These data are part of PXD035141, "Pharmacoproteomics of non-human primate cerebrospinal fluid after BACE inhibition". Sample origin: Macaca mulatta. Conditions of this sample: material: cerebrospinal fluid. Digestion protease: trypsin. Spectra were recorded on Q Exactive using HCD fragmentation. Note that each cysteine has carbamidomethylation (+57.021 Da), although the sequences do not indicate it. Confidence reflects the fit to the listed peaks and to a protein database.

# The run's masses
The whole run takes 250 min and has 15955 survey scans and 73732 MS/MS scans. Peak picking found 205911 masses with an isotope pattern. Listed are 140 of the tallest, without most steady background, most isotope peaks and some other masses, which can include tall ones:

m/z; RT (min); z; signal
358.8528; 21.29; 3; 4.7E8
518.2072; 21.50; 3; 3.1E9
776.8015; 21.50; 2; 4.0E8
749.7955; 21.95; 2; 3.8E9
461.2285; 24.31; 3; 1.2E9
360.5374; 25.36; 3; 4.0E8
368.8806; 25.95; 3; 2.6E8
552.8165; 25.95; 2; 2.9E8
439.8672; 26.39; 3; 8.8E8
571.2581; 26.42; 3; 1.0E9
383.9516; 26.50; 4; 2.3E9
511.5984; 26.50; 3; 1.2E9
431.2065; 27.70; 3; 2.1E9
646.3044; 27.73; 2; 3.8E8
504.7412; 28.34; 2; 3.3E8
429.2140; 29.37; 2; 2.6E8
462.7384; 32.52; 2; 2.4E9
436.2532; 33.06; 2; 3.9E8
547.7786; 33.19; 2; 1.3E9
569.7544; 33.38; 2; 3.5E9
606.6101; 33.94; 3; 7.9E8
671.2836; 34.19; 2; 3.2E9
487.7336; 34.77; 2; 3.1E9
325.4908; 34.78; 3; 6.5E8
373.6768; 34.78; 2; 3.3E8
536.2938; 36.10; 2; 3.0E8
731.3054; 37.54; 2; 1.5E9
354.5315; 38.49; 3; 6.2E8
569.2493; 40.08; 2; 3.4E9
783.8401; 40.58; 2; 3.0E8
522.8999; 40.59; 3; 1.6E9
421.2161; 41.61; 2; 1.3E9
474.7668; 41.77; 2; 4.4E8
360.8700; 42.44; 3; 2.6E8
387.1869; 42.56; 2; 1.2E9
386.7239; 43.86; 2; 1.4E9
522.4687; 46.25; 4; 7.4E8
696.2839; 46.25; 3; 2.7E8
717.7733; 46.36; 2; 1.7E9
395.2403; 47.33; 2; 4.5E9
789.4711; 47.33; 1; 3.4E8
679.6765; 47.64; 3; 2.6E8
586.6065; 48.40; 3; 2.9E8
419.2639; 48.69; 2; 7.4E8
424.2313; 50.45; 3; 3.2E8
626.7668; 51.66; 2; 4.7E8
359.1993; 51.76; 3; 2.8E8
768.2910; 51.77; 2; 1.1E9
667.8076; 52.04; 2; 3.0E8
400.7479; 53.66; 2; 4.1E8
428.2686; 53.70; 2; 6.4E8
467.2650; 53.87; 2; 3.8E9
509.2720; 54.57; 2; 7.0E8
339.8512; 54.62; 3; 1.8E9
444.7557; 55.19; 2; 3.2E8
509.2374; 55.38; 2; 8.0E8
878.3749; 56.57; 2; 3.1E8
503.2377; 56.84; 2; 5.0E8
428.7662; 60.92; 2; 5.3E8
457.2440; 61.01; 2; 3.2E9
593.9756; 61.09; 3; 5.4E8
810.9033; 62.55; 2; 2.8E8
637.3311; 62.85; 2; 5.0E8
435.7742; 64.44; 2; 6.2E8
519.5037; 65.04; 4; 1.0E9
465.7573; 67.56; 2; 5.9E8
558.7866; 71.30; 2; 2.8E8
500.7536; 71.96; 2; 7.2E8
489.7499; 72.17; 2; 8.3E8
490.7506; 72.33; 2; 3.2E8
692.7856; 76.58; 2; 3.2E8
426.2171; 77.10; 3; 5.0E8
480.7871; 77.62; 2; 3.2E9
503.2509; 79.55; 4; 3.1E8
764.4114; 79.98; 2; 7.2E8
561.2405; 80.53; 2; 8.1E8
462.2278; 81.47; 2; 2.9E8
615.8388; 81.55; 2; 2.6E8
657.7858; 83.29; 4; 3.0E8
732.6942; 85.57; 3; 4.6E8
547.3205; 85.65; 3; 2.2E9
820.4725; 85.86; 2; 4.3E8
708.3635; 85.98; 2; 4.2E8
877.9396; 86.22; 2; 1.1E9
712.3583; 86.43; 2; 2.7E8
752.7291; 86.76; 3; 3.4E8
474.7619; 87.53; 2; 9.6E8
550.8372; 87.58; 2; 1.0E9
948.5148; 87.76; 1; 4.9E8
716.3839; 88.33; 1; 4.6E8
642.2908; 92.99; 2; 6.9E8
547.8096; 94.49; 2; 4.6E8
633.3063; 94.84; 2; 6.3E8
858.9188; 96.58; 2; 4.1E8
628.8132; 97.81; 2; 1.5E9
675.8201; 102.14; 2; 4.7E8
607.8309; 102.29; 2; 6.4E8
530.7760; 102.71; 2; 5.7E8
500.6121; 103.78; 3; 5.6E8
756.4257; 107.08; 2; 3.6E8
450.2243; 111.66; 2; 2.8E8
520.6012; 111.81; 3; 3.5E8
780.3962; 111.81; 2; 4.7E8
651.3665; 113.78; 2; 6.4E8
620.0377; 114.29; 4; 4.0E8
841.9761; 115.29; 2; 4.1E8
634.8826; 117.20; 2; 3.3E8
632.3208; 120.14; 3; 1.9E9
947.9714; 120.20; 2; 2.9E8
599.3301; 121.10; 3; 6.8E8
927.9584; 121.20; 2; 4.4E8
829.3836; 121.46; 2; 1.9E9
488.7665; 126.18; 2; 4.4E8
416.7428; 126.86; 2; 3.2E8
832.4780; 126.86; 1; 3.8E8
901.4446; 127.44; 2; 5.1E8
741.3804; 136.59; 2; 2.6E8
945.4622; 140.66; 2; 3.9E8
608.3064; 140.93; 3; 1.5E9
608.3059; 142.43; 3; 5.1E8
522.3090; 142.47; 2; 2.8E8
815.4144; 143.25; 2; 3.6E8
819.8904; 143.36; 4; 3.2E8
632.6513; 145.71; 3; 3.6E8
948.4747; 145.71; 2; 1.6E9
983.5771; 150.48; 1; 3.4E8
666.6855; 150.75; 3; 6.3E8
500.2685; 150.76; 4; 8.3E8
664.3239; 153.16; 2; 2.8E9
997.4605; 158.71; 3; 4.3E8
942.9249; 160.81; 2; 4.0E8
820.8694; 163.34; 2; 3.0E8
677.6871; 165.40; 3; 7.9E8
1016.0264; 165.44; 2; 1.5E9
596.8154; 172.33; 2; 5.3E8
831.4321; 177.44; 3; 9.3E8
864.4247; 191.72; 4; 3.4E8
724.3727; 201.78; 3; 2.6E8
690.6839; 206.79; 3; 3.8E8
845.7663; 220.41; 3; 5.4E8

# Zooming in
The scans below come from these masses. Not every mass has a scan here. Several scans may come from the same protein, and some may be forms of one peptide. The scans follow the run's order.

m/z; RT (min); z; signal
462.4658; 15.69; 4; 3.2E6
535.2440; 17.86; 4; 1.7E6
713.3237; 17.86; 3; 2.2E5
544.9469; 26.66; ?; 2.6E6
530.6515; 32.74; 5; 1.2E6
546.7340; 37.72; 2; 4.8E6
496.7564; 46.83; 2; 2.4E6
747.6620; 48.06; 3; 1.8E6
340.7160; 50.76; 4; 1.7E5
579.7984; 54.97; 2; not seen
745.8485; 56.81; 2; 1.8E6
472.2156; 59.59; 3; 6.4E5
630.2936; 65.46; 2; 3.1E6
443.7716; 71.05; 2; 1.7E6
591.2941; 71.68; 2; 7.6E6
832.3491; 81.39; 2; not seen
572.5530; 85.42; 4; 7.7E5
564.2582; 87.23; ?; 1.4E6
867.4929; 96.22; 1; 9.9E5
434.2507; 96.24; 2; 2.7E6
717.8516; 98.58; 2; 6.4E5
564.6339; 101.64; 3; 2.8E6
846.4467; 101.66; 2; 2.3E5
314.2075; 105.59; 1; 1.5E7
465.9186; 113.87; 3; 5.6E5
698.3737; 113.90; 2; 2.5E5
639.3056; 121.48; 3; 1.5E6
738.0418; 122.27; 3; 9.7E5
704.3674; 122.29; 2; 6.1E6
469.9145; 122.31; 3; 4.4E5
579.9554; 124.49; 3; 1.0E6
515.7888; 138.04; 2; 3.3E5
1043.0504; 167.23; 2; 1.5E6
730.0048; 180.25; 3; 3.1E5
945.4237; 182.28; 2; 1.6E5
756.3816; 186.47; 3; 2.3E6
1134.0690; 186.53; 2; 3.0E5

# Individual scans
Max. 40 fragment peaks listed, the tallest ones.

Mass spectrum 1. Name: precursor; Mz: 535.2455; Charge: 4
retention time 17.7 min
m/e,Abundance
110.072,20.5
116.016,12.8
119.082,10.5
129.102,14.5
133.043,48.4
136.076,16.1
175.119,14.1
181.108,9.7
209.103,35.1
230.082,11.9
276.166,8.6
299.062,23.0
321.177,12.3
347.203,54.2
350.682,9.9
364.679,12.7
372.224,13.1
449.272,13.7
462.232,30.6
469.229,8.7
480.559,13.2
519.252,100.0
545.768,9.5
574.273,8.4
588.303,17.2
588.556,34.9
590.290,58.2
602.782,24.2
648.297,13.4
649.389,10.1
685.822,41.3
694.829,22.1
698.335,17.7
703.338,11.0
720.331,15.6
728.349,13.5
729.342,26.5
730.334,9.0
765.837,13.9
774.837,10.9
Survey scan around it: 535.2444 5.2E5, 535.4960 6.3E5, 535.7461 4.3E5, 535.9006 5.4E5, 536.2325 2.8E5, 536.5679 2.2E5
Matches: {"TCNRPVPQHGGPSCAGDATR": "almost certain, 99%"}
From: Properdin (CFP, F7CGG5)
Fragment matches: 175.119: y1 | 276.166: y2 | 347.203: y3 | 462.232: y4 | 519.252: y5 | 590.290: y6 | 728.349: b6 | 364.679: b6++ | 545.768: b9++ | 574.273: b10++ | 602.782: b11++ | 694.829: b13++ | 774.837: b14++ | 685.822: b13-H2O++ | 765.837: b14-H2O++ | 110.072: immonium H | 133.043: immonium C(cam)

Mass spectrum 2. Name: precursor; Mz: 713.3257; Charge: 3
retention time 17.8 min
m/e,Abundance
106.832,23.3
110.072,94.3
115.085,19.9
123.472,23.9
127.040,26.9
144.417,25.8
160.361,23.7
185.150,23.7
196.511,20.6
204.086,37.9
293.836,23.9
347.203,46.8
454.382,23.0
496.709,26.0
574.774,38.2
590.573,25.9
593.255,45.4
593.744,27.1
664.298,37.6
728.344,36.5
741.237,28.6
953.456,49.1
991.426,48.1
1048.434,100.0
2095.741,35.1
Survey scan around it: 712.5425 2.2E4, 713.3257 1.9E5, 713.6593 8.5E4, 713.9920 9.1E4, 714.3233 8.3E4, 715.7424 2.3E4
Matches: {"TCNRPVPQHGGPSCAGDATR": "highly likely, 90%"}
From: Properdin (CFP, F7CGG5)
Fragment matches: 347.203: y3 | 991.426: y10 | 1048.434: y11 | 593.255: y12++ | 728.344: b6 | 953.456: b8 | 110.072: immonium H

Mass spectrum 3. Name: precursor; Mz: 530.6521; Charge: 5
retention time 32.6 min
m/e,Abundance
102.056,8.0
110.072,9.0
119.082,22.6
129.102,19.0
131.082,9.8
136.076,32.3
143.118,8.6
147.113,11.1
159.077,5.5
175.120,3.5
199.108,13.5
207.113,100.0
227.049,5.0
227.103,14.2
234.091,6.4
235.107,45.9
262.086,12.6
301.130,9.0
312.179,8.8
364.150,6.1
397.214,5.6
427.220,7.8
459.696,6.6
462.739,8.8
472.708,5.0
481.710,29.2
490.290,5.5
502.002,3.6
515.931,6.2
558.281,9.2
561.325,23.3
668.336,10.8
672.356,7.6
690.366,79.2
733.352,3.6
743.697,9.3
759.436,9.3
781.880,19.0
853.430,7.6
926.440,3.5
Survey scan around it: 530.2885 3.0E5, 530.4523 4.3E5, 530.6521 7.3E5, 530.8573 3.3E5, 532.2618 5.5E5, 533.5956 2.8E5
Matches: {"TCSAPEPSQKPPGKPCPGPAYEHR at M+1": "more likely than not, 65%"}
From: Properdin (CFP, F7CGG5), if the peptide is right
Fragment matches: 175.120: y1 | 312.179: y2 | 926.440: y8 | 668.336: y18+++ | 743.697: y20+++ | 262.086: b2 | 733.352: b14++ | 781.880: b15++ | 234.091: a2 | 102.056: immonium E | 110.072: immonium H | 136.076: immonium Y

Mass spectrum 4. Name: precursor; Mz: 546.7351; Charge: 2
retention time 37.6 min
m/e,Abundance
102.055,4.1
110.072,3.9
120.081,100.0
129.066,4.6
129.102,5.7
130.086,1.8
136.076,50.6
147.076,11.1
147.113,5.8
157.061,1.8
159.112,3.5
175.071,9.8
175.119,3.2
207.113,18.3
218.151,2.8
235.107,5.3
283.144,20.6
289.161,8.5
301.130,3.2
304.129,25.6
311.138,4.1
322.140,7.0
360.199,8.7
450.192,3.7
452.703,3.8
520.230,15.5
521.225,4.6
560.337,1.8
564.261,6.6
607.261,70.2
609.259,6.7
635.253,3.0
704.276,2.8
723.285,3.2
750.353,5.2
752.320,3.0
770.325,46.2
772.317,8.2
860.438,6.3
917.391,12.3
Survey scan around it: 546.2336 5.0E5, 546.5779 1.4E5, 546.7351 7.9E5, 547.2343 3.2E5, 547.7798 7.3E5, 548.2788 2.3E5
Matches: {"SSFYSCAGGR at M+1": "almost certain, 99%"}
From: Chitotriosidase-1 (EGK_01782, G7MEW5)
Fragment matches: 175.119: y1 | 289.161: y3 | 360.199: y4 | 520.230: y5 | 607.261: y6 | 770.325: y7 | 917.391: y8 | 175.071: b2 | 322.140: b3 | 752.320: y7-H2O | 450.192: y8-H2O++ | 157.061: b2-H2O | 147.076: a2 | 129.066: AG internal | 207.113: SF-CO internal | 235.107: SF internal | 283.144: FY-CO internal | 311.138: FY internal | 120.081: immonium F | 136.076: immonium Y

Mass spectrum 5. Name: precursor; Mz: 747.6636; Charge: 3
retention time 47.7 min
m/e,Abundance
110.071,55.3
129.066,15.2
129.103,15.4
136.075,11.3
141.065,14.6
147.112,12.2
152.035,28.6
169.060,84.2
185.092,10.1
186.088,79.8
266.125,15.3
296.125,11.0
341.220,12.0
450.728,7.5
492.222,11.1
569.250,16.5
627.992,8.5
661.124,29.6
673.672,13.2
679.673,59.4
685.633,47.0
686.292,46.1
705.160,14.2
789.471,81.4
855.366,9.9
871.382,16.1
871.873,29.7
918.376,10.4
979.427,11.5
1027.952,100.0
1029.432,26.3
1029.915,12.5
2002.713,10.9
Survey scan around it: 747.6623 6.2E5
Matches: {"GQPSEPEHGPSPGQDTFCQGK at M+1": "highly likely, 90%"}
From: Chitotriosidase-1 (EGK_01782, G7MEW5)
Fragment matches: 147.112: y1 | 492.222: y4 | 855.366: y7 | 569.250: y10++ | 871.382: y16++ | 979.427: y18++ | 1027.952: y19++ | 685.633: y19+++ | 186.088: b2 | 129.103: y1-H2O | 169.060: b2-NH3 | 185.092: PS internal | 110.071: immonium H

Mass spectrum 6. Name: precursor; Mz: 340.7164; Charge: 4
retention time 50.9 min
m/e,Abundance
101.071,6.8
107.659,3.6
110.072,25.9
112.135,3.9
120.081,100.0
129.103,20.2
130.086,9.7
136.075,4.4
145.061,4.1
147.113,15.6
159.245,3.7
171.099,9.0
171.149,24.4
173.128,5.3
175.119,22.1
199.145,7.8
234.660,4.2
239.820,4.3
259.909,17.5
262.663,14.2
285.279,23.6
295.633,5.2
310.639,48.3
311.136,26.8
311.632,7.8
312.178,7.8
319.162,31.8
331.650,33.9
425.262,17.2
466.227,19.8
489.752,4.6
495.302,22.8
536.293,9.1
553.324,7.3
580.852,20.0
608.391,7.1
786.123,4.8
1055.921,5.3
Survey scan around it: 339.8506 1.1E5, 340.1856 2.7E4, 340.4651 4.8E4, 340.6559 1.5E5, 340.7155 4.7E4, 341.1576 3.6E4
Matches: {"VVAVRPAIQIHR at M+1": "highly likely, 90%"}
From: Chondroitin sulfate proteoglycan 4 (CSPG4, F7GL19)
Fragment matches: 175.119: y1 | 312.178: y2 | 425.262: y3 | 553.324: y4 | 580.852: y10++ | 199.145: b2 | 536.293: y4-NH3 | 171.149: a2 | 101.071: immonium Q | 110.072: immonium H

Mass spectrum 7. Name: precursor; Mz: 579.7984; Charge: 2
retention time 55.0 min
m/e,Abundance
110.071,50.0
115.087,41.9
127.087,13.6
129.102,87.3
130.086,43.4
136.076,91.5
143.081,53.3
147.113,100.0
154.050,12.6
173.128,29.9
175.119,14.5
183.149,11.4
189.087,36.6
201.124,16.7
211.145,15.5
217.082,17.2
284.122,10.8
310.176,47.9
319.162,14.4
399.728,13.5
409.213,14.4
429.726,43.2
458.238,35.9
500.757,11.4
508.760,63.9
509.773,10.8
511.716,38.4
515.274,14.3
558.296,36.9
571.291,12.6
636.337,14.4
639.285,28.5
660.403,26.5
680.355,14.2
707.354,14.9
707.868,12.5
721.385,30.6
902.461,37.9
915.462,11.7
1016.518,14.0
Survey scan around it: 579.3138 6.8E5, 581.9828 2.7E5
Matches: {"[+43.0058]-VTGHNSPLYK": "highly likely, 90%"}
From: Chitotriosidase-1 (EGK_01782, G7MEW5)
Fragment matches: 147.113: y1 | 310.176: y2 | 721.385: y6 | 429.726: y7++ | 915.462: y8 | 458.238: y8++ | 1016.518: y9 | 508.760: y9++ | 143.081: b1 | 639.285: b6 | 129.102: y1-H2O | 130.086: y1-NH3 | 115.087: a1 | 571.291: precursor-NH3++ | 183.149: PL-CO internal | 211.145: PL internal | 110.071: immonium H | 136.076: immonium Y

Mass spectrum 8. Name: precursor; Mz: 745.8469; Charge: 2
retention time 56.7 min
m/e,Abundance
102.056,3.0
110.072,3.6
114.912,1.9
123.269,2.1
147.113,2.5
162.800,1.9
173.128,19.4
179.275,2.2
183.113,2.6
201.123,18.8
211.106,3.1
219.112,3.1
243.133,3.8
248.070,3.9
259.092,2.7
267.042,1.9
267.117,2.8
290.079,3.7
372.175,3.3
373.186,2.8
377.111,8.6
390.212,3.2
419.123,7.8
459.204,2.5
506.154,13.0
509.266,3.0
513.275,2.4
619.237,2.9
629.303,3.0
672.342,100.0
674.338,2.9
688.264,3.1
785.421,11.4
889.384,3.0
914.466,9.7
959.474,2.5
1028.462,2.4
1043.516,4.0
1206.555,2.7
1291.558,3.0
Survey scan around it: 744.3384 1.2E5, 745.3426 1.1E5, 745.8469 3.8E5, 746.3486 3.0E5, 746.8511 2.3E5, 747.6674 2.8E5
Matches: {"SISCEEIPGQQSR": "almost certain, 99%"}
From: Properdin (CFP, F7CGG5)
Fragment matches: 390.212: y3 | 672.342: y6 | 785.421: y7 | 914.466: y8 | 1043.516: y9 | 201.123: b2 | 373.186: y3-NH3 | 183.113: b2-H2O | 688.264: b6-H2O | 173.128: a2 | 243.133: EI internal | 248.070: SC internal | 259.092: EE internal | 290.079: CE internal | 372.175: EEI internal | 377.111: SCE internal | 419.123: CEE internal | 506.154: SCEE internal | 102.056: immonium E

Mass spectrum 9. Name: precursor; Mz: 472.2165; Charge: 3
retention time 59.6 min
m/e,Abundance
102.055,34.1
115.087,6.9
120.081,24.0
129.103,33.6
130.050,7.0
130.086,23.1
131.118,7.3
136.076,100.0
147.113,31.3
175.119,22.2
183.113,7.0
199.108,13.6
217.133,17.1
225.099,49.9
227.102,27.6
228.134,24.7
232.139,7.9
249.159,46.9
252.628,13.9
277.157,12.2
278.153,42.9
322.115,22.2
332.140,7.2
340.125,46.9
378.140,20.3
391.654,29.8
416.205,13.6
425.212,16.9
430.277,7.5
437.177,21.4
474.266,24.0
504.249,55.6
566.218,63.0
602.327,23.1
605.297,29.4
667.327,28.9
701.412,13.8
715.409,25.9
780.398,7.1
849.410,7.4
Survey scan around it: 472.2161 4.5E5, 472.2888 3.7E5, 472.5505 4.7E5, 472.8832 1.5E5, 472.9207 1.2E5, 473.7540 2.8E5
Matches: {"SHDPEPFTPEMK": "almost certain, 99%"}
From: WSC domain containing 1 (WSCD1, G7NI58)
Fragment matches: 147.113: y1 | 278.153: y2 | 504.249: y4 | 252.628: y4++ | 605.297: y5 | 849.410: y7 | 425.212: y7++ | 225.099: b2 | 340.125: b3 | 437.177: b4 | 566.218: b5 | 332.140: b6++ | 129.103: y1-H2O | 130.086: y1-NH3 | 416.205: y7-H2O++ | 322.115: b3-H2O | 199.108: TP internal | 227.102: PE internal | 102.055: immonium E | 120.081: immonium F

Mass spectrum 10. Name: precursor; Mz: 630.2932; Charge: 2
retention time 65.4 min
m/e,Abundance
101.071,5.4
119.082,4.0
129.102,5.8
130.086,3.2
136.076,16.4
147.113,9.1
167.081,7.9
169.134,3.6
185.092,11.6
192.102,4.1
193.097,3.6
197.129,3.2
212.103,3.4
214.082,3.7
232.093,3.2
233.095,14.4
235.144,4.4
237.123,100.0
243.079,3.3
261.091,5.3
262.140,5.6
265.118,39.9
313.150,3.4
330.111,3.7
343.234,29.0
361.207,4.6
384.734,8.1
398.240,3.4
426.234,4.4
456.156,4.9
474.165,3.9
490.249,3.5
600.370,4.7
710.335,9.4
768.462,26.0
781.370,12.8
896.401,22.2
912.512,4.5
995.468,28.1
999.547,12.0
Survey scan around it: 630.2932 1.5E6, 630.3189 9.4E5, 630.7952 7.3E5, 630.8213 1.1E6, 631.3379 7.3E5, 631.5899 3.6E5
Matches: {"TYVDAGYEVDK": "almost certain, 99%"}
From: Chitotriosidase-1 (EGK_01782, G7MEW5)
Fragment matches: 147.113: y1 | 262.140: y2 | 361.207: y3 | 490.249: y4 | 710.335: y6 | 781.370: y7 | 896.401: y8 | 995.468: y9 | 265.118: b2 | 129.102: y1-H2O | 130.086: y1-NH3 | 237.123: a2 | 136.076: immonium Y
Apparently also in the isolation window: EMSGSPASGIPVK, charge 2, m/z 630.32; its peaks: 261.091: b2 | 343.234: y3 | 600.370: y6 | 768.462: y8 | 912.512: y10 | 999.547: y11

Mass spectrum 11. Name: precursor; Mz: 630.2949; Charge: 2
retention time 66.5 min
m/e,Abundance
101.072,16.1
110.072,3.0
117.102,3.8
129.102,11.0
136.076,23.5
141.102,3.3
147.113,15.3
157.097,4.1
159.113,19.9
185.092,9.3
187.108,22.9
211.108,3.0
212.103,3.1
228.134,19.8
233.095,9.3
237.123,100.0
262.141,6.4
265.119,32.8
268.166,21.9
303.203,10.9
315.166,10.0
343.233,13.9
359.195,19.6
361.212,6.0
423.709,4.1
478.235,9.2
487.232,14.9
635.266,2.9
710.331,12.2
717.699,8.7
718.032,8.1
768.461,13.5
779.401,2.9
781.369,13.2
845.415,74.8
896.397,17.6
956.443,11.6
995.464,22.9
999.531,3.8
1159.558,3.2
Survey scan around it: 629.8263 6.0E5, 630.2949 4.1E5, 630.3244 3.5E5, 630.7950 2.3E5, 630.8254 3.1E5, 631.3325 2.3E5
The same precursor as scan 10. Recurring here: scan 10's b2, y1, y2, y3, y6, y7, y8 and y9.
Matches: {"TYVDAGYEVDK": "almost certain, 99%"}
From: Chitotriosidase-1 (EGK_01782, G7MEW5)
Fragment matches: 147.113: y1 | 262.141: y2 | 361.212: y3 | 710.331: y6 | 781.369: y7 | 896.397: y8 | 995.464: y9 | 265.119: b2 | 129.102: y1-H2O | 237.123: a2 | 136.076: immonium Y

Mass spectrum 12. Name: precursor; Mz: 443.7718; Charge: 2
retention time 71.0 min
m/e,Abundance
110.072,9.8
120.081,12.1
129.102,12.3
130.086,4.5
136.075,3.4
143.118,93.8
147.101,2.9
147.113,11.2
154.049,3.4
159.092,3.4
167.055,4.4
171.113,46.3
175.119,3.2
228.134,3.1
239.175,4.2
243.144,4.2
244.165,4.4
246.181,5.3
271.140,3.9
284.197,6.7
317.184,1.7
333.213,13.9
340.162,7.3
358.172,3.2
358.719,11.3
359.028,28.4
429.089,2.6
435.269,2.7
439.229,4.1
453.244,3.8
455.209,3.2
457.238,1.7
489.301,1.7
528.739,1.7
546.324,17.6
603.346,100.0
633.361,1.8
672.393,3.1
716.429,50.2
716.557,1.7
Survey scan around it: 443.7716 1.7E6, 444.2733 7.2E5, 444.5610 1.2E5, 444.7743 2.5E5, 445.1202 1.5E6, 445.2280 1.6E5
Matches: {"GLLGGGVSVK": "almost certain, 99%"}
From: Properdin (CFP, F7CGG5)
Fragment matches: 147.113: y1 | 246.181: y2 | 333.213: y3 | 489.301: y5 | 546.324: y6 | 603.346: y7 | 716.429: y8 | 358.719: y8++ | 171.113: b2 | 284.197: b3 | 129.102: y1-H2O | 130.086: y1-NH3 | 143.118: a2 | 228.134: LGG internal | 271.140: GGGV internal

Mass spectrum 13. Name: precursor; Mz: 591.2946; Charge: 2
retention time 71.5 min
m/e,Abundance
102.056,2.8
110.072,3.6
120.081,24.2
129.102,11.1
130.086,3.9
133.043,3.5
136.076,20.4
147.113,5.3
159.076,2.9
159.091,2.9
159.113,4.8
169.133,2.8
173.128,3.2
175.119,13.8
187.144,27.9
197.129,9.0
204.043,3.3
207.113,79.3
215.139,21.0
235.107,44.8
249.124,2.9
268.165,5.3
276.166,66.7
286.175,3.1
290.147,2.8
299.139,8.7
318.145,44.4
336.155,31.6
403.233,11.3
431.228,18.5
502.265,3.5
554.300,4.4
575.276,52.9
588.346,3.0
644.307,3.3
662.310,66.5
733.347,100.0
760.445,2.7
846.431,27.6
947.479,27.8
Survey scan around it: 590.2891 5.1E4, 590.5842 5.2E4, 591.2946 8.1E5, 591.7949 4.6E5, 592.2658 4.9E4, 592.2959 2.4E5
Matches: {"SFTLASPSDTR": "almost certain, 99%"}
From: Chitotriosidase-1 (EGK_01782, G7MEW5)
Fragment matches: 175.119: y1 | 276.166: y2 | 575.276: y5 | 662.310: y6 | 733.347: y7 | 846.431: y8 | 947.479: y9 | 235.107: b2 | 336.155: b3 | 318.145: b3-H2O | 431.228: b4-H2O | 502.265: b5-H2O | 207.113: a2 | 159.076: AS internal | 187.144: TL-CO internal | 197.129: TL-H2O internal | 215.139: TL internal | 249.124: FT internal | 268.165: TLA-H2O internal | 286.175: TLA internal | 120.081: immonium F

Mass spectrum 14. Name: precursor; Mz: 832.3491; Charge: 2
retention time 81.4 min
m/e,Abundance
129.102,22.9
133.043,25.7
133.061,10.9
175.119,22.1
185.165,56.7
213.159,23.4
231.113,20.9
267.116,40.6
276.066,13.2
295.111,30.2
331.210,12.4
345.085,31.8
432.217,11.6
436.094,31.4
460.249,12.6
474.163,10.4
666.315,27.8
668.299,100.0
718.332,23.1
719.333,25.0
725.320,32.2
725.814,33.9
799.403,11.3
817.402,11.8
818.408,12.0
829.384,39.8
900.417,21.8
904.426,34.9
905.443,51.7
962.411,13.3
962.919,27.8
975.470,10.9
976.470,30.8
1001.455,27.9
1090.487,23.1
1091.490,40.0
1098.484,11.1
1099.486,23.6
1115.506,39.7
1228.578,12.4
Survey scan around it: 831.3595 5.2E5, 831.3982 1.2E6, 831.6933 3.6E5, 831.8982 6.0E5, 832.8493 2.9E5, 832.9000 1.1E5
Matches: {"DCCLNTAYAYQER": "almost certain, 99%"}
From: Properdin (CFP, F7CGG5)
Fragment matches: 175.119: y1 | 432.217: y3 | 666.315: y5 | 829.384: y6 | 900.417: y7 | 1001.455: y8 | 1115.506: y9 | 1228.578: y10 | 276.066: b2 | 436.094: b3 | 1098.484: y9-NH3 | 133.043: immonium C(cam)
Apparently also in the isolation window: LVGGPM[+15.9949]DASVEEEGVR, charge 2, m/z 830.90; its peaks: 213.159: b2 | 331.210: y3 | 460.249: y4 | 718.332: y6 | 817.402: y7 | 975.470: y9

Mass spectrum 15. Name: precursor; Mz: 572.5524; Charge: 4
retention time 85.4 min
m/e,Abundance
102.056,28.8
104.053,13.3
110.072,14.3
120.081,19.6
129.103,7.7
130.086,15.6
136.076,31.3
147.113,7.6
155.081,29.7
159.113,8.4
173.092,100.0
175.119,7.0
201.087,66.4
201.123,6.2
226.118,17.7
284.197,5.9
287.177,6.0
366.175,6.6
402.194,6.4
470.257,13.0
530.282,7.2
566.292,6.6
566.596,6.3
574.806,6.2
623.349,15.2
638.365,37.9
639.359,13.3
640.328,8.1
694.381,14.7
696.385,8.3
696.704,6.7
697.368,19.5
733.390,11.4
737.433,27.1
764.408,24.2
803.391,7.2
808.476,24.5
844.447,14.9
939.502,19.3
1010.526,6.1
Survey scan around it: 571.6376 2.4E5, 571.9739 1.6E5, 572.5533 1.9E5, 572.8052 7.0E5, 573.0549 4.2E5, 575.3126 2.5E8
Matches: {"AEATTLHVAPQGTAMAVSTFRK": "highly likely, 90%"}
From: Complement component C8 gamma chain (C8G, F7GRA6)
Fragment matches: 147.113: y1 | 638.365: y5 | 737.433: y6 | 808.476: y7 | 939.502: y8 | 470.257: y8++ | 1010.526: y9 | 697.368: y13++ | 696.385: y20+++ | 201.087: b2 | 129.103: y1-H2O | 130.086: y1-NH3 | 640.328: y12-NH3++ | 173.092: a2 | 226.118: PQ internal | 102.056: immonium E | 104.053: immonium M | 110.072: immonium H | 120.081: immonium F

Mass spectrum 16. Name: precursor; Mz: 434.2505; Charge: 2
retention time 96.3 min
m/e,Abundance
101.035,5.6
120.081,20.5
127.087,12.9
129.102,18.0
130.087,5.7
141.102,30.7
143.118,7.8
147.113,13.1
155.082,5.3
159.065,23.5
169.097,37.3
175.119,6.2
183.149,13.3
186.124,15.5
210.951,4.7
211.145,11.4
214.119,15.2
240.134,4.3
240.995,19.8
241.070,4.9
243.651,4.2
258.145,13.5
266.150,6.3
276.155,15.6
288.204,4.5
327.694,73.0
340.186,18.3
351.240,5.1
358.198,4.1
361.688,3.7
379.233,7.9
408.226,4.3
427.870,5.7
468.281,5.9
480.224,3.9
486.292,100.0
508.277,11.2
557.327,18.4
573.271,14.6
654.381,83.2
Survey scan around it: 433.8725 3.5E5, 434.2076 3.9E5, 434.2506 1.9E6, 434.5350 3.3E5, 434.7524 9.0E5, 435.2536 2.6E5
Matches: {"[+43.0058]-GLPAPIEK": "highly likely, 85%"}
From: Ig-like domain-containing protein (F6RL33)
Fragment matches: 147.113: y1 | 276.155: y2 | 486.292: y4 | 243.651: y4++ | 557.327: y5 | 654.381: y6 | 327.694: y6++ | 101.035: b1 | 214.119: b2 | 129.102: y1-H2O | 130.087: y1-NH3 | 258.145: y2-H2O | 468.281: y4-H2O | 186.124: a2 | 141.102: PA-CO internal | 169.097: PA internal | 183.149: LP-CO internal | 211.145: LP internal | 266.150: PAP internal | 340.186: PIE internal | 379.233: LPAP internal | 508.277: PAPIE internal

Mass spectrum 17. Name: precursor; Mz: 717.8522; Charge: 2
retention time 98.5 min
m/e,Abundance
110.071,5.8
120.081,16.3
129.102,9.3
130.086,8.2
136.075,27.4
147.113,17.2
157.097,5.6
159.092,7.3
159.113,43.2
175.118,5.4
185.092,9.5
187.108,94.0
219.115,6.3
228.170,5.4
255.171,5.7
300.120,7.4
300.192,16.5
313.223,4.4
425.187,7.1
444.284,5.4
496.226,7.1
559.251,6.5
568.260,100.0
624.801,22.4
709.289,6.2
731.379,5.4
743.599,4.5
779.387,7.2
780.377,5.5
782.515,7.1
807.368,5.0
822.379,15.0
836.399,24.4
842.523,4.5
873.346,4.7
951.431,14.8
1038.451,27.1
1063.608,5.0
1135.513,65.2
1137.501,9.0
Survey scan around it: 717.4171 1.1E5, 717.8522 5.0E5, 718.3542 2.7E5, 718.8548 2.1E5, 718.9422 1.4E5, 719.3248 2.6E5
Matches: not identified

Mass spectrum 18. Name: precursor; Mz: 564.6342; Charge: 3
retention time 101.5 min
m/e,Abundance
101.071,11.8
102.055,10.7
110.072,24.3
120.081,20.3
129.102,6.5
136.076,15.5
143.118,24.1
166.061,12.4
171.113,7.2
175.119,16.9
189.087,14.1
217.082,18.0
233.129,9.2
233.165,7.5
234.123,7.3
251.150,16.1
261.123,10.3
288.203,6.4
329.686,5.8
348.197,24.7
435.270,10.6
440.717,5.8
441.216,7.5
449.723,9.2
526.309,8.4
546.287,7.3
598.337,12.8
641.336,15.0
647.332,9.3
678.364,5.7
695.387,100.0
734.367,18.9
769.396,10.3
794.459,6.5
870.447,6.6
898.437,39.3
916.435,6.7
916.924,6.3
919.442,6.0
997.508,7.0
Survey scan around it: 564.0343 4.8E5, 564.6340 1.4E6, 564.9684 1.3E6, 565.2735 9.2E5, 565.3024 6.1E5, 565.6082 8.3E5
Matches: {"QRIQDQEVPYIFR": "almost certain, 98%"}
From: Chitotriosidase-1 (EGK_01782, G7MEW5)
Fragment matches: 175.119: y1 | 435.270: y3 | 598.337: y4 | 695.387: y5 | 348.197: y5++ | 794.459: y6 | 526.309: b4 | 641.336: b5 | 769.396: b6 | 898.437: b7 | 449.723: b7++ | 997.508: b8 | 678.364: y5-NH3 | 440.717: b7-H2O++ | 101.071: a1 | 870.447: a7 | 233.129: PY-CO internal | 261.123: PY internal | 102.055: immonium E | 120.081: immonium F | 136.076: immonium Y
Apparently also in the isolation window: SEVQAM[+15.9949]LGQSTEELR, charge 3, m/z 565.27; its peaks: 217.082: b2 | 288.203: y2 | 546.287: y4 | 647.332: y5 | 734.367: y6 | 919.442: y8

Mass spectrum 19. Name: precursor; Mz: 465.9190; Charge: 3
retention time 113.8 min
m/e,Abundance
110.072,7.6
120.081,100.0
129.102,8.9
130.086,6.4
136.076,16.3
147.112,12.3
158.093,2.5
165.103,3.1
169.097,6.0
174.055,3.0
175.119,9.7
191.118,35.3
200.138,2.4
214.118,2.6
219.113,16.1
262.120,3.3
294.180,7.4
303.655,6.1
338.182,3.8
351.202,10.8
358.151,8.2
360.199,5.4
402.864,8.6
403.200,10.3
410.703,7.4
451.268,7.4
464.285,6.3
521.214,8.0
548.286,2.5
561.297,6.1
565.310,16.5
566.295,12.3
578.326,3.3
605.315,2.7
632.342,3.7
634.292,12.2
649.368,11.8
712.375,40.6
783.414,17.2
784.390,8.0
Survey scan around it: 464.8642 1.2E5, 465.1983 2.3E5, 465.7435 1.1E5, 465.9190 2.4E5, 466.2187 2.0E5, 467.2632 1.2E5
Matches: {"GYHYIIANLGFK": "almost certain, 99%"}
From: Glutamate receptor (EGK_06846, G7NBS5)
Fragment matches: 147.112: y1 | 294.180: y2 | 351.202: y3 | 464.285: y4 | 578.326: y5 | 649.368: y6 | 358.151: b3 | 521.214: b4 | 634.292: b5 | 129.102: y1-H2O | 130.086: y1-NH3 | 561.297: y5-NH3 | 632.342: y6-NH3 | 110.072: immonium H | 120.081: immonium F | 136.076: immonium Y
Apparently also in the isolation window: FAFNLYR, charge 2, m/z 465.74; its peaks: 175.119: y1 | 219.113: b2 | 338.182: y2 | 451.268: y3 | 565.310: y4 | 712.375: y5 | 783.414: y6

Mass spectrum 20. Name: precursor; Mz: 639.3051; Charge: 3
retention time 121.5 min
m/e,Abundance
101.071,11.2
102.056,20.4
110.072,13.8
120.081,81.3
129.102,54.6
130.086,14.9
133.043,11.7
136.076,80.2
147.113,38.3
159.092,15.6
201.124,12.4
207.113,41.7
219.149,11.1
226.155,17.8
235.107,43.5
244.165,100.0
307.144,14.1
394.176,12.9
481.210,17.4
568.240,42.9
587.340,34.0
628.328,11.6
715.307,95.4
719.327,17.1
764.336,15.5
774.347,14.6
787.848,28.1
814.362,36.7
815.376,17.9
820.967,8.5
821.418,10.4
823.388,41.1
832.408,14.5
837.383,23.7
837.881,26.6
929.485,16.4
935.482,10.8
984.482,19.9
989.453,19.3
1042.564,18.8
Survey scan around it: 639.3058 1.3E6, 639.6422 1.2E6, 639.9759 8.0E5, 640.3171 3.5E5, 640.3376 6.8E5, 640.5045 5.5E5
Matches: {"LFQQSCPAGLVFSSSCK": "almost certain, 99%"}
From: Chitotriosidase-1 (EGK_01782, G7MEW5)
Fragment matches: 147.113: y1 | 307.144: y2 | 394.176: y3 | 481.210: y4 | 568.240: y5 | 715.307: y6 | 984.482: y9 | 764.336: b6 | 989.453: b9 | 129.102: y1-H2O | 130.086: y1-NH3 | 101.071: immonium Q | 120.081: immonium F | 133.043: immonium C(cam)

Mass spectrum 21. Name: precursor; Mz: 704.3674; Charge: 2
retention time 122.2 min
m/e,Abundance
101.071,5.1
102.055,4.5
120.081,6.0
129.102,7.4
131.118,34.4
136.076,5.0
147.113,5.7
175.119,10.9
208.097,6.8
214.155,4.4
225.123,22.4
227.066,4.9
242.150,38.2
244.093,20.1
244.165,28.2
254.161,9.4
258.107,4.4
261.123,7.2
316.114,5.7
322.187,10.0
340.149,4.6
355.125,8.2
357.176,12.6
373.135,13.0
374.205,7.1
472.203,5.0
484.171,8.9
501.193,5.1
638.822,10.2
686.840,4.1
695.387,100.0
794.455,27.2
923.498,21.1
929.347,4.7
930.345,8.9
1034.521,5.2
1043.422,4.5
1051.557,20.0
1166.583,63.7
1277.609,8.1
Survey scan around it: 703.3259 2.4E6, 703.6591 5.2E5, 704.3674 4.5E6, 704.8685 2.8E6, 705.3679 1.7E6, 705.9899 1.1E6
Relative to scan 18, this peptide measures about 284.16 Da lighter. Recurring here: that scan's y1, y5 and y6. Shifted by that mass: scan 18's b4 to 242.150 (b2 here), b5 to 357.176 (b3 here).
Matches: {"IQDQEVPYIFR": "almost certain, 99%"}
From: Chitotriosidase-1 (EGK_01782, G7MEW5)
Fragment matches: 175.119: y1 | 322.187: y2 | 695.387: y5 | 794.455: y6 | 923.498: y7 | 1051.557: y8 | 1166.583: y9 | 242.150: b2 | 357.176: b3 | 1034.521: y8-NH3 | 1277.609: y10-NH3 | 638.822: y10-H2O++ | 225.123: b2-NH3 | 340.149: b3-NH3 | 214.155: a2 | 244.093: QD internal | 258.107: QE internal | 261.123: PY internal | 355.125: DQE-H2O internal | 373.135: DQE internal | 374.205: PYI internal | 472.203: DQEV internal | 501.193: QDQE internal | 101.071: immonium Q | 102.055: immonium E | 120.081: immonium F | 136.076: immonium Y

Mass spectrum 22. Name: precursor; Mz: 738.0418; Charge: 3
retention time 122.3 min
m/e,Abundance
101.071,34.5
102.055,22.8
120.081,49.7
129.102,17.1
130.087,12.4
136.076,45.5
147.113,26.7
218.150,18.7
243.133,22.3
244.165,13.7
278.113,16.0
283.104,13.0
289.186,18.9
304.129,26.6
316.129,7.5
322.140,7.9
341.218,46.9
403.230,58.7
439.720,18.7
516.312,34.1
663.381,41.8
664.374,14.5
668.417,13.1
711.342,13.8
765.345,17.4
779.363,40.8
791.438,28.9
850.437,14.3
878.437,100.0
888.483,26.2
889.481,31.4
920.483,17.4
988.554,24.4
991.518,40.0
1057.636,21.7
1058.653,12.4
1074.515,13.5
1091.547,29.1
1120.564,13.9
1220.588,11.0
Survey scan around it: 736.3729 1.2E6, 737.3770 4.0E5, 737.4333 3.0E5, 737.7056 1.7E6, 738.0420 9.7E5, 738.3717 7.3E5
Matches: {"LGEHNIDVLEGNEQFINAAK at M+1": "highly likely, 90%"}
From: Trypsin (P00761, Sus scrofa), a common contaminant
Fragment matches: 147.113: y1 | 218.150: y2 | 289.186: y3 | 403.230: y4 | 516.312: y5 | 663.381: y6 | 791.438: y7 | 920.483: y8 | 1091.547: y10 | 1220.588: y11 | 779.363: b7 | 878.437: b8 | 439.720: b8++ | 991.518: b9 | 1120.564: b10 | 129.102: y1-H2O | 130.087: y1-NH3 | 1074.515: y10-NH3 | 850.437: a8 | 243.133: LE internal | 101.071: immonium Q | 102.055: immonium E | 120.081: immonium F

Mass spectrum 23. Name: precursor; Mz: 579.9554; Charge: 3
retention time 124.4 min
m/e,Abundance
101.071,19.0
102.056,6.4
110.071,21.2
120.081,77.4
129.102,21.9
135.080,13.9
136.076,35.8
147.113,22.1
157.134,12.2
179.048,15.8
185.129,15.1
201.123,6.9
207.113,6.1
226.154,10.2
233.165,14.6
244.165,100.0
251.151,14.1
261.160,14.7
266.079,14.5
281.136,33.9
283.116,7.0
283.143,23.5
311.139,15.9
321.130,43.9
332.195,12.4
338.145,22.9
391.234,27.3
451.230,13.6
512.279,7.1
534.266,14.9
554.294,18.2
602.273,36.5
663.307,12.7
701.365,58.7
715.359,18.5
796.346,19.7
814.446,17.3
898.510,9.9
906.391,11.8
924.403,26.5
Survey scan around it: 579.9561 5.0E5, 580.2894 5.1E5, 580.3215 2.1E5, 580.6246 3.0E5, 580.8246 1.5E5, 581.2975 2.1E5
Matches: {"EAHLTEDQIFYFPK": "almost certain, 99%"}
From: Complement component C8 gamma chain (C8G, F7GRA6)
Fragment matches: 147.113: y1 | 244.165: y2 | 391.234: y3 | 554.294: y4 | 701.365: y5 | 814.446: y6 | 338.145: b3 | 451.230: b4 | 796.346: b7 | 924.403: b8 | 129.102: y1-H2O | 226.154: y2-H2O | 534.266: b5-H2O | 663.307: b6-H2O | 906.391: b8-H2O | 102.056: a1 | 233.165: IF-CO internal | 251.151: HL internal | 261.160: IF internal | 283.143: FY-CO internal | 311.139: FY internal | 101.071: immonium Q | 110.071: immonium H | 120.081: immonium F | 136.076: immonium Y

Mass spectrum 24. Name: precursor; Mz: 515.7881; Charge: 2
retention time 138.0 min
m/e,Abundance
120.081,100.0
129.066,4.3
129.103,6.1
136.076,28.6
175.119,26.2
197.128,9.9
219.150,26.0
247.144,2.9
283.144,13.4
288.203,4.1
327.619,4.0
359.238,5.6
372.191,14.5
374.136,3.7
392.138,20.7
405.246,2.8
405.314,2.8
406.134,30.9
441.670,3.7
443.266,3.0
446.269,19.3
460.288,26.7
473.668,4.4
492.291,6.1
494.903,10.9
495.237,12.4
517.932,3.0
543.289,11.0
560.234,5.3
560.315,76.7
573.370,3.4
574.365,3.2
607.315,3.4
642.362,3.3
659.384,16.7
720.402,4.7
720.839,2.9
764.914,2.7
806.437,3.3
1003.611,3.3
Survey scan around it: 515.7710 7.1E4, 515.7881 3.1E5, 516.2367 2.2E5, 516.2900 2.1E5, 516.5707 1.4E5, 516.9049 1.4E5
Matches: {"[-17.0265]-QIFVNSAIR": "almost certain, 99%"}
From: Chitotriosidase-1 (EGK_01782, G7MEW5)
Fragment matches: 175.119: y1 | 288.203: y2 | 359.238: y3 | 446.269: y4 | 560.315: y5 | 659.384: y6 | 806.437: y7 | 372.191: b3 | 543.289: y5-NH3 | 642.362: y6-NH3 | 197.128: a2 | 219.150: FV-CO internal | 247.144: FV internal | 120.081: immonium F

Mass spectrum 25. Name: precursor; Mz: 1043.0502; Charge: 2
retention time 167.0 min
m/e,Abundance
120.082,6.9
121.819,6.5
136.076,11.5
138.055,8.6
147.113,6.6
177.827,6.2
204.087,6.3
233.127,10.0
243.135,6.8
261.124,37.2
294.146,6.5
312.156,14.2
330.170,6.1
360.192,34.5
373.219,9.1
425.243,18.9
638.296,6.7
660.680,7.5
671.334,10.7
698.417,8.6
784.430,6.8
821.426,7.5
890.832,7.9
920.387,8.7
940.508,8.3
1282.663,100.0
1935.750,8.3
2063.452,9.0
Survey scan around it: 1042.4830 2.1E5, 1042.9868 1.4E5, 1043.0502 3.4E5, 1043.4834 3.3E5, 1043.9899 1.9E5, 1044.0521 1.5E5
Matches: {"ELSLPYVPSGTPELEVPTR at M+1": "highly likely, 90%"}
From: Chitotriosidase-1 (EGK_01782, G7MEW5)
Fragment matches: 373.219: y3 | 940.508: y8 | 1282.663: y12 | 821.426: y15++ | 243.135: b2 | 312.156: b3-H2O | 425.243: b4-H2O | 784.430: b7-H2O | 233.127: PY-CO internal | 261.124: PY internal | 360.192: PYV internal | 136.076: immonium Y

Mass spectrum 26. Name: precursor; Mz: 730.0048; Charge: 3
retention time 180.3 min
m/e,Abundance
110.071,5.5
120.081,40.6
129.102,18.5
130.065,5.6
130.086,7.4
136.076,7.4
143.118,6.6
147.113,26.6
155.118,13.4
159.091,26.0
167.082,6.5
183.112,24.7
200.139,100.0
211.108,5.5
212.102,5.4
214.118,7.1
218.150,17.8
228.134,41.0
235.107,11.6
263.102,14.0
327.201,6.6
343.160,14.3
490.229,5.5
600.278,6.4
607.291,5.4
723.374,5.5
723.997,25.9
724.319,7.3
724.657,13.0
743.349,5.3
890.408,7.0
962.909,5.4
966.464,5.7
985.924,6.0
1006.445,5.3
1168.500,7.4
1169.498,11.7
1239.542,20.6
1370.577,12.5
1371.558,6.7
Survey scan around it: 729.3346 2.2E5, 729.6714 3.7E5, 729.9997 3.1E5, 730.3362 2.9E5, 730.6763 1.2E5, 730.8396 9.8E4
Matches: {"NLDFVNLMAYDFHGSWEK at M+2": "highly likely, 90%", "NLDFVN[+0.9840]LMAYDFHGSWEK at M+1": "less likely, 10%"}
From: Chitotriosidase-1 (EGK_01782, G7MEW5)
Fragment matches under the best match: 147.113: y1 | 743.349: y6 | 890.408: y7 | 1168.500: y9 | 1239.542: y10 | 1370.577: y11 | 228.134: b2 | 343.160: b3 | 490.229: b4 | 129.102: y1-H2O | 130.086: y1-NH3 | 211.108: b2-NH3 | 200.139: a2 | 214.118: VN internal | 235.107: AY internal | 263.102: DF internal | 327.201: VNL internal | 110.071: immonium H | 120.081: immonium F | 136.076: immonium Y | 159.091: immonium W | 1169.498: y9 13C

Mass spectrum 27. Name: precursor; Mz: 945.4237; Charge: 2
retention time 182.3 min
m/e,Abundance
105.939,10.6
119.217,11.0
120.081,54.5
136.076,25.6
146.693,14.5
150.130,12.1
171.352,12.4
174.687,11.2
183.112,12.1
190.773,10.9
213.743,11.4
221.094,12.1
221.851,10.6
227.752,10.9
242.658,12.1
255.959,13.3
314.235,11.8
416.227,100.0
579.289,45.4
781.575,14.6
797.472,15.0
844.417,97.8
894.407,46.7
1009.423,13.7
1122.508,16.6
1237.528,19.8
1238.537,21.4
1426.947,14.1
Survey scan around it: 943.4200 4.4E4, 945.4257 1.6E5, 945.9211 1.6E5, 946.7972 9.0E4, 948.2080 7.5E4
Matches: {"YGFDGLDLDWEYPGSR": "highly likely, 90%"}
From: Chitotriosidase-1 (EGK_01782, G7MEW5)
Fragment matches: 416.227: y4 | 579.289: y5 | 894.407: y7 | 1009.423: y8 | 1122.508: y9 | 1237.528: y10 | 221.094: b2 | 120.081: immonium F | 136.076: immonium Y | 1238.537: y10 13C

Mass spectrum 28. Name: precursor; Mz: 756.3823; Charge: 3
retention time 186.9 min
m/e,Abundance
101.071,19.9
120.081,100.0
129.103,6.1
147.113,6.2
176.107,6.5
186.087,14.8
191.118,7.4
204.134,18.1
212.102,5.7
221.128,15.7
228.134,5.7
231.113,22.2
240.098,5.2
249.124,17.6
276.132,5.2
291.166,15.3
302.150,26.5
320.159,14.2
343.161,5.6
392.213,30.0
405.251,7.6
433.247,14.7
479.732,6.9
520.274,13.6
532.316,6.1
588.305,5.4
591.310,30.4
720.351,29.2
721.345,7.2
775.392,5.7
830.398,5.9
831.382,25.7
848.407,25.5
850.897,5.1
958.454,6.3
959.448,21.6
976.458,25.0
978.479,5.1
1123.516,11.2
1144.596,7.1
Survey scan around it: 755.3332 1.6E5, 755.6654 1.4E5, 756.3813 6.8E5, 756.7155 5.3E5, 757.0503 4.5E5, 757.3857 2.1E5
Matches: {"FTALVQDLANAFQQEAQTSGK": "almost certain, 99%"}
From: Chitotriosidase-1 (EGK_01782, G7MEW5)
Fragment matches: 147.113: y1 | 204.134: y2 | 291.166: y3 | 392.213: y4 | 520.274: y5 | 591.310: y6 | 720.351: y7 | 848.407: y8 | 976.458: y9 | 1123.516: y10 | 249.124: b2 | 320.159: b3 | 433.247: b4 | 532.316: b5 | 775.392: b7 | 1144.596: b11 | 129.103: y1-H2O | 830.398: y8-H2O | 831.382: y8-NH3 | 958.454: y9-H2O | 959.448: y9-NH3 | 479.732: y9-H2O++ | 231.113: b2-H2O | 302.150: b3-H2O | 221.128: a2 | 405.251: a4 | 186.087: AN internal | 228.134: VQ internal | 276.132: FQ internal | 343.161: VQD internal | 101.071: immonium Q | 120.081: immonium F

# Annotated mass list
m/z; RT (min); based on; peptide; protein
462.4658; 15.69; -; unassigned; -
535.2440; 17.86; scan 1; TCNRPVPQHGGPSCAGDATR; CFP
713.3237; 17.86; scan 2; TCNRPVPQHGGPSCAGDATR; CFP
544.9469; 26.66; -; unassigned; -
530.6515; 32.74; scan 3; TCSAPEPSQKPPGKPCPGPAYEHR at M+1 (uncertain); CFP, if the peptide is right
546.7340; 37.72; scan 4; SSFYSCAGGR at M+1; Chitotriosidase-1 (G7MEW5)
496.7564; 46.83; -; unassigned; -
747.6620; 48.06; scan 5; GQPSEPEHGPSPGQDTFCQGK at M+1; Chitotriosidase-1 (G7MEW5)
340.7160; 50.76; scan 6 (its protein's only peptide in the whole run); VVAVRPAIQIHR at M+1; CSPG4 (rests on one peptide)
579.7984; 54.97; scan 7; [+43.0058]-VTGHNSPLYK; Chitotriosidase-1 (G7MEW5)
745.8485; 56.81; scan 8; SISCEEIPGQQSR; CFP
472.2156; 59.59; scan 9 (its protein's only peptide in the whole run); SHDPEPFTPEMK; WSCD1 (rests on one peptide)
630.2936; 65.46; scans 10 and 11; TYVDAGYEVDK; Chitotriosidase-1 (G7MEW5)
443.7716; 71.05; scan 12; GLLGGGVSVK; CFP
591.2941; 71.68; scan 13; SFTLASPSDTR; Chitotriosidase-1 (G7MEW5)
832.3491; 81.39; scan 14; DCCLNTAYAYQER; CFP
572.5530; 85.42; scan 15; AEATTLHVAPQGTAMAVSTFRK; C8G
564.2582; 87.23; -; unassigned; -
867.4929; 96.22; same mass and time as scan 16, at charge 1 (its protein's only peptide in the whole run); [+43.0058]-GLPAPIEK; Ig-like domain-containing protein (F6RL33) (rests on one peptide)
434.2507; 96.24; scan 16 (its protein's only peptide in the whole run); [+43.0058]-GLPAPIEK; Ig-like domain-containing protein (F6RL33) (rests on one peptide)
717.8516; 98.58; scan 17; unassigned; -
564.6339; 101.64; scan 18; QRIQDQEVPYIFR; Chitotriosidase-1 (G7MEW5)
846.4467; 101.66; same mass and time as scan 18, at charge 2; QRIQDQEVPYIFR; Chitotriosidase-1 (G7MEW5)
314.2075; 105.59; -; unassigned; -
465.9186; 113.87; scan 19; GYHYIIANLGFK; Glutamate receptor (G7NBS5)
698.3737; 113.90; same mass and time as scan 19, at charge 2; GYHYIIANLGFK; Glutamate receptor (G7NBS5)
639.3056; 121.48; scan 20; LFQQSCPAGLVFSSSCK; Chitotriosidase-1 (G7MEW5)
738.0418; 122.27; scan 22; LGEHNIDVLEGNEQFINAAK at M+1; Trypsin (P00761) of Sus scrofa, a contaminant
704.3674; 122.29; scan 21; IQDQEVPYIFR; Chitotriosidase-1 (G7MEW5)
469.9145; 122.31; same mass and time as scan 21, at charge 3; IQDQEVPYIFR; Chitotriosidase-1 (G7MEW5)
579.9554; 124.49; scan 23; EAHLTEDQIFYFPK; C8G
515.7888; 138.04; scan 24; [-17.0265]-QIFVNSAIR; Chitotriosidase-1 (G7MEW5)
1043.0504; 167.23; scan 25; ELSLPYVPSGTPELEVPTR at M+1; Chitotriosidase-1 (G7MEW5)
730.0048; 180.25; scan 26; NLDFVNLMAYDFHGSWEK at M+2; Chitotriosidase-1 (G7MEW5)
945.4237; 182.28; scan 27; YGFDGLDLDWEYPGSR; Chitotriosidase-1 (G7MEW5)
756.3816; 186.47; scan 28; FTALVQDLANAFQQEAQTSGK; Chitotriosidase-1 (G7MEW5)
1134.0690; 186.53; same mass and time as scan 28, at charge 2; FTALVQDLANAFQQEAQTSGK; Chitotriosidase-1 (G7MEW5)

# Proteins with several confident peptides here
- Scans 1, 2, 8, 12 and 14: 4 peptides of Properdin (CFP, F7CGG5). These scans cover residues 45-67, 283-302 and 334-346 of its 469 residues. Scan 3 may belong here too.
- Scans 4, 5, 7, 10, 11, 13, 18, 20, 21, 24, 25, 26, 27 and 28: 13 peptides of Chitotriosidase-1 (EGK_01782, G7MEW5). These scans cover residues 117-125, 130-145, 155-175, 189-199, 203-230, 270-280, 315-327, 384-423 and 435-461 of its 466 residues.
- Scans 15 and 23: 2 peptides of Complement component C8 gamma chain (C8G, F7GRA6). These scans cover residues 70-91 and 171-184 of its 202 residues.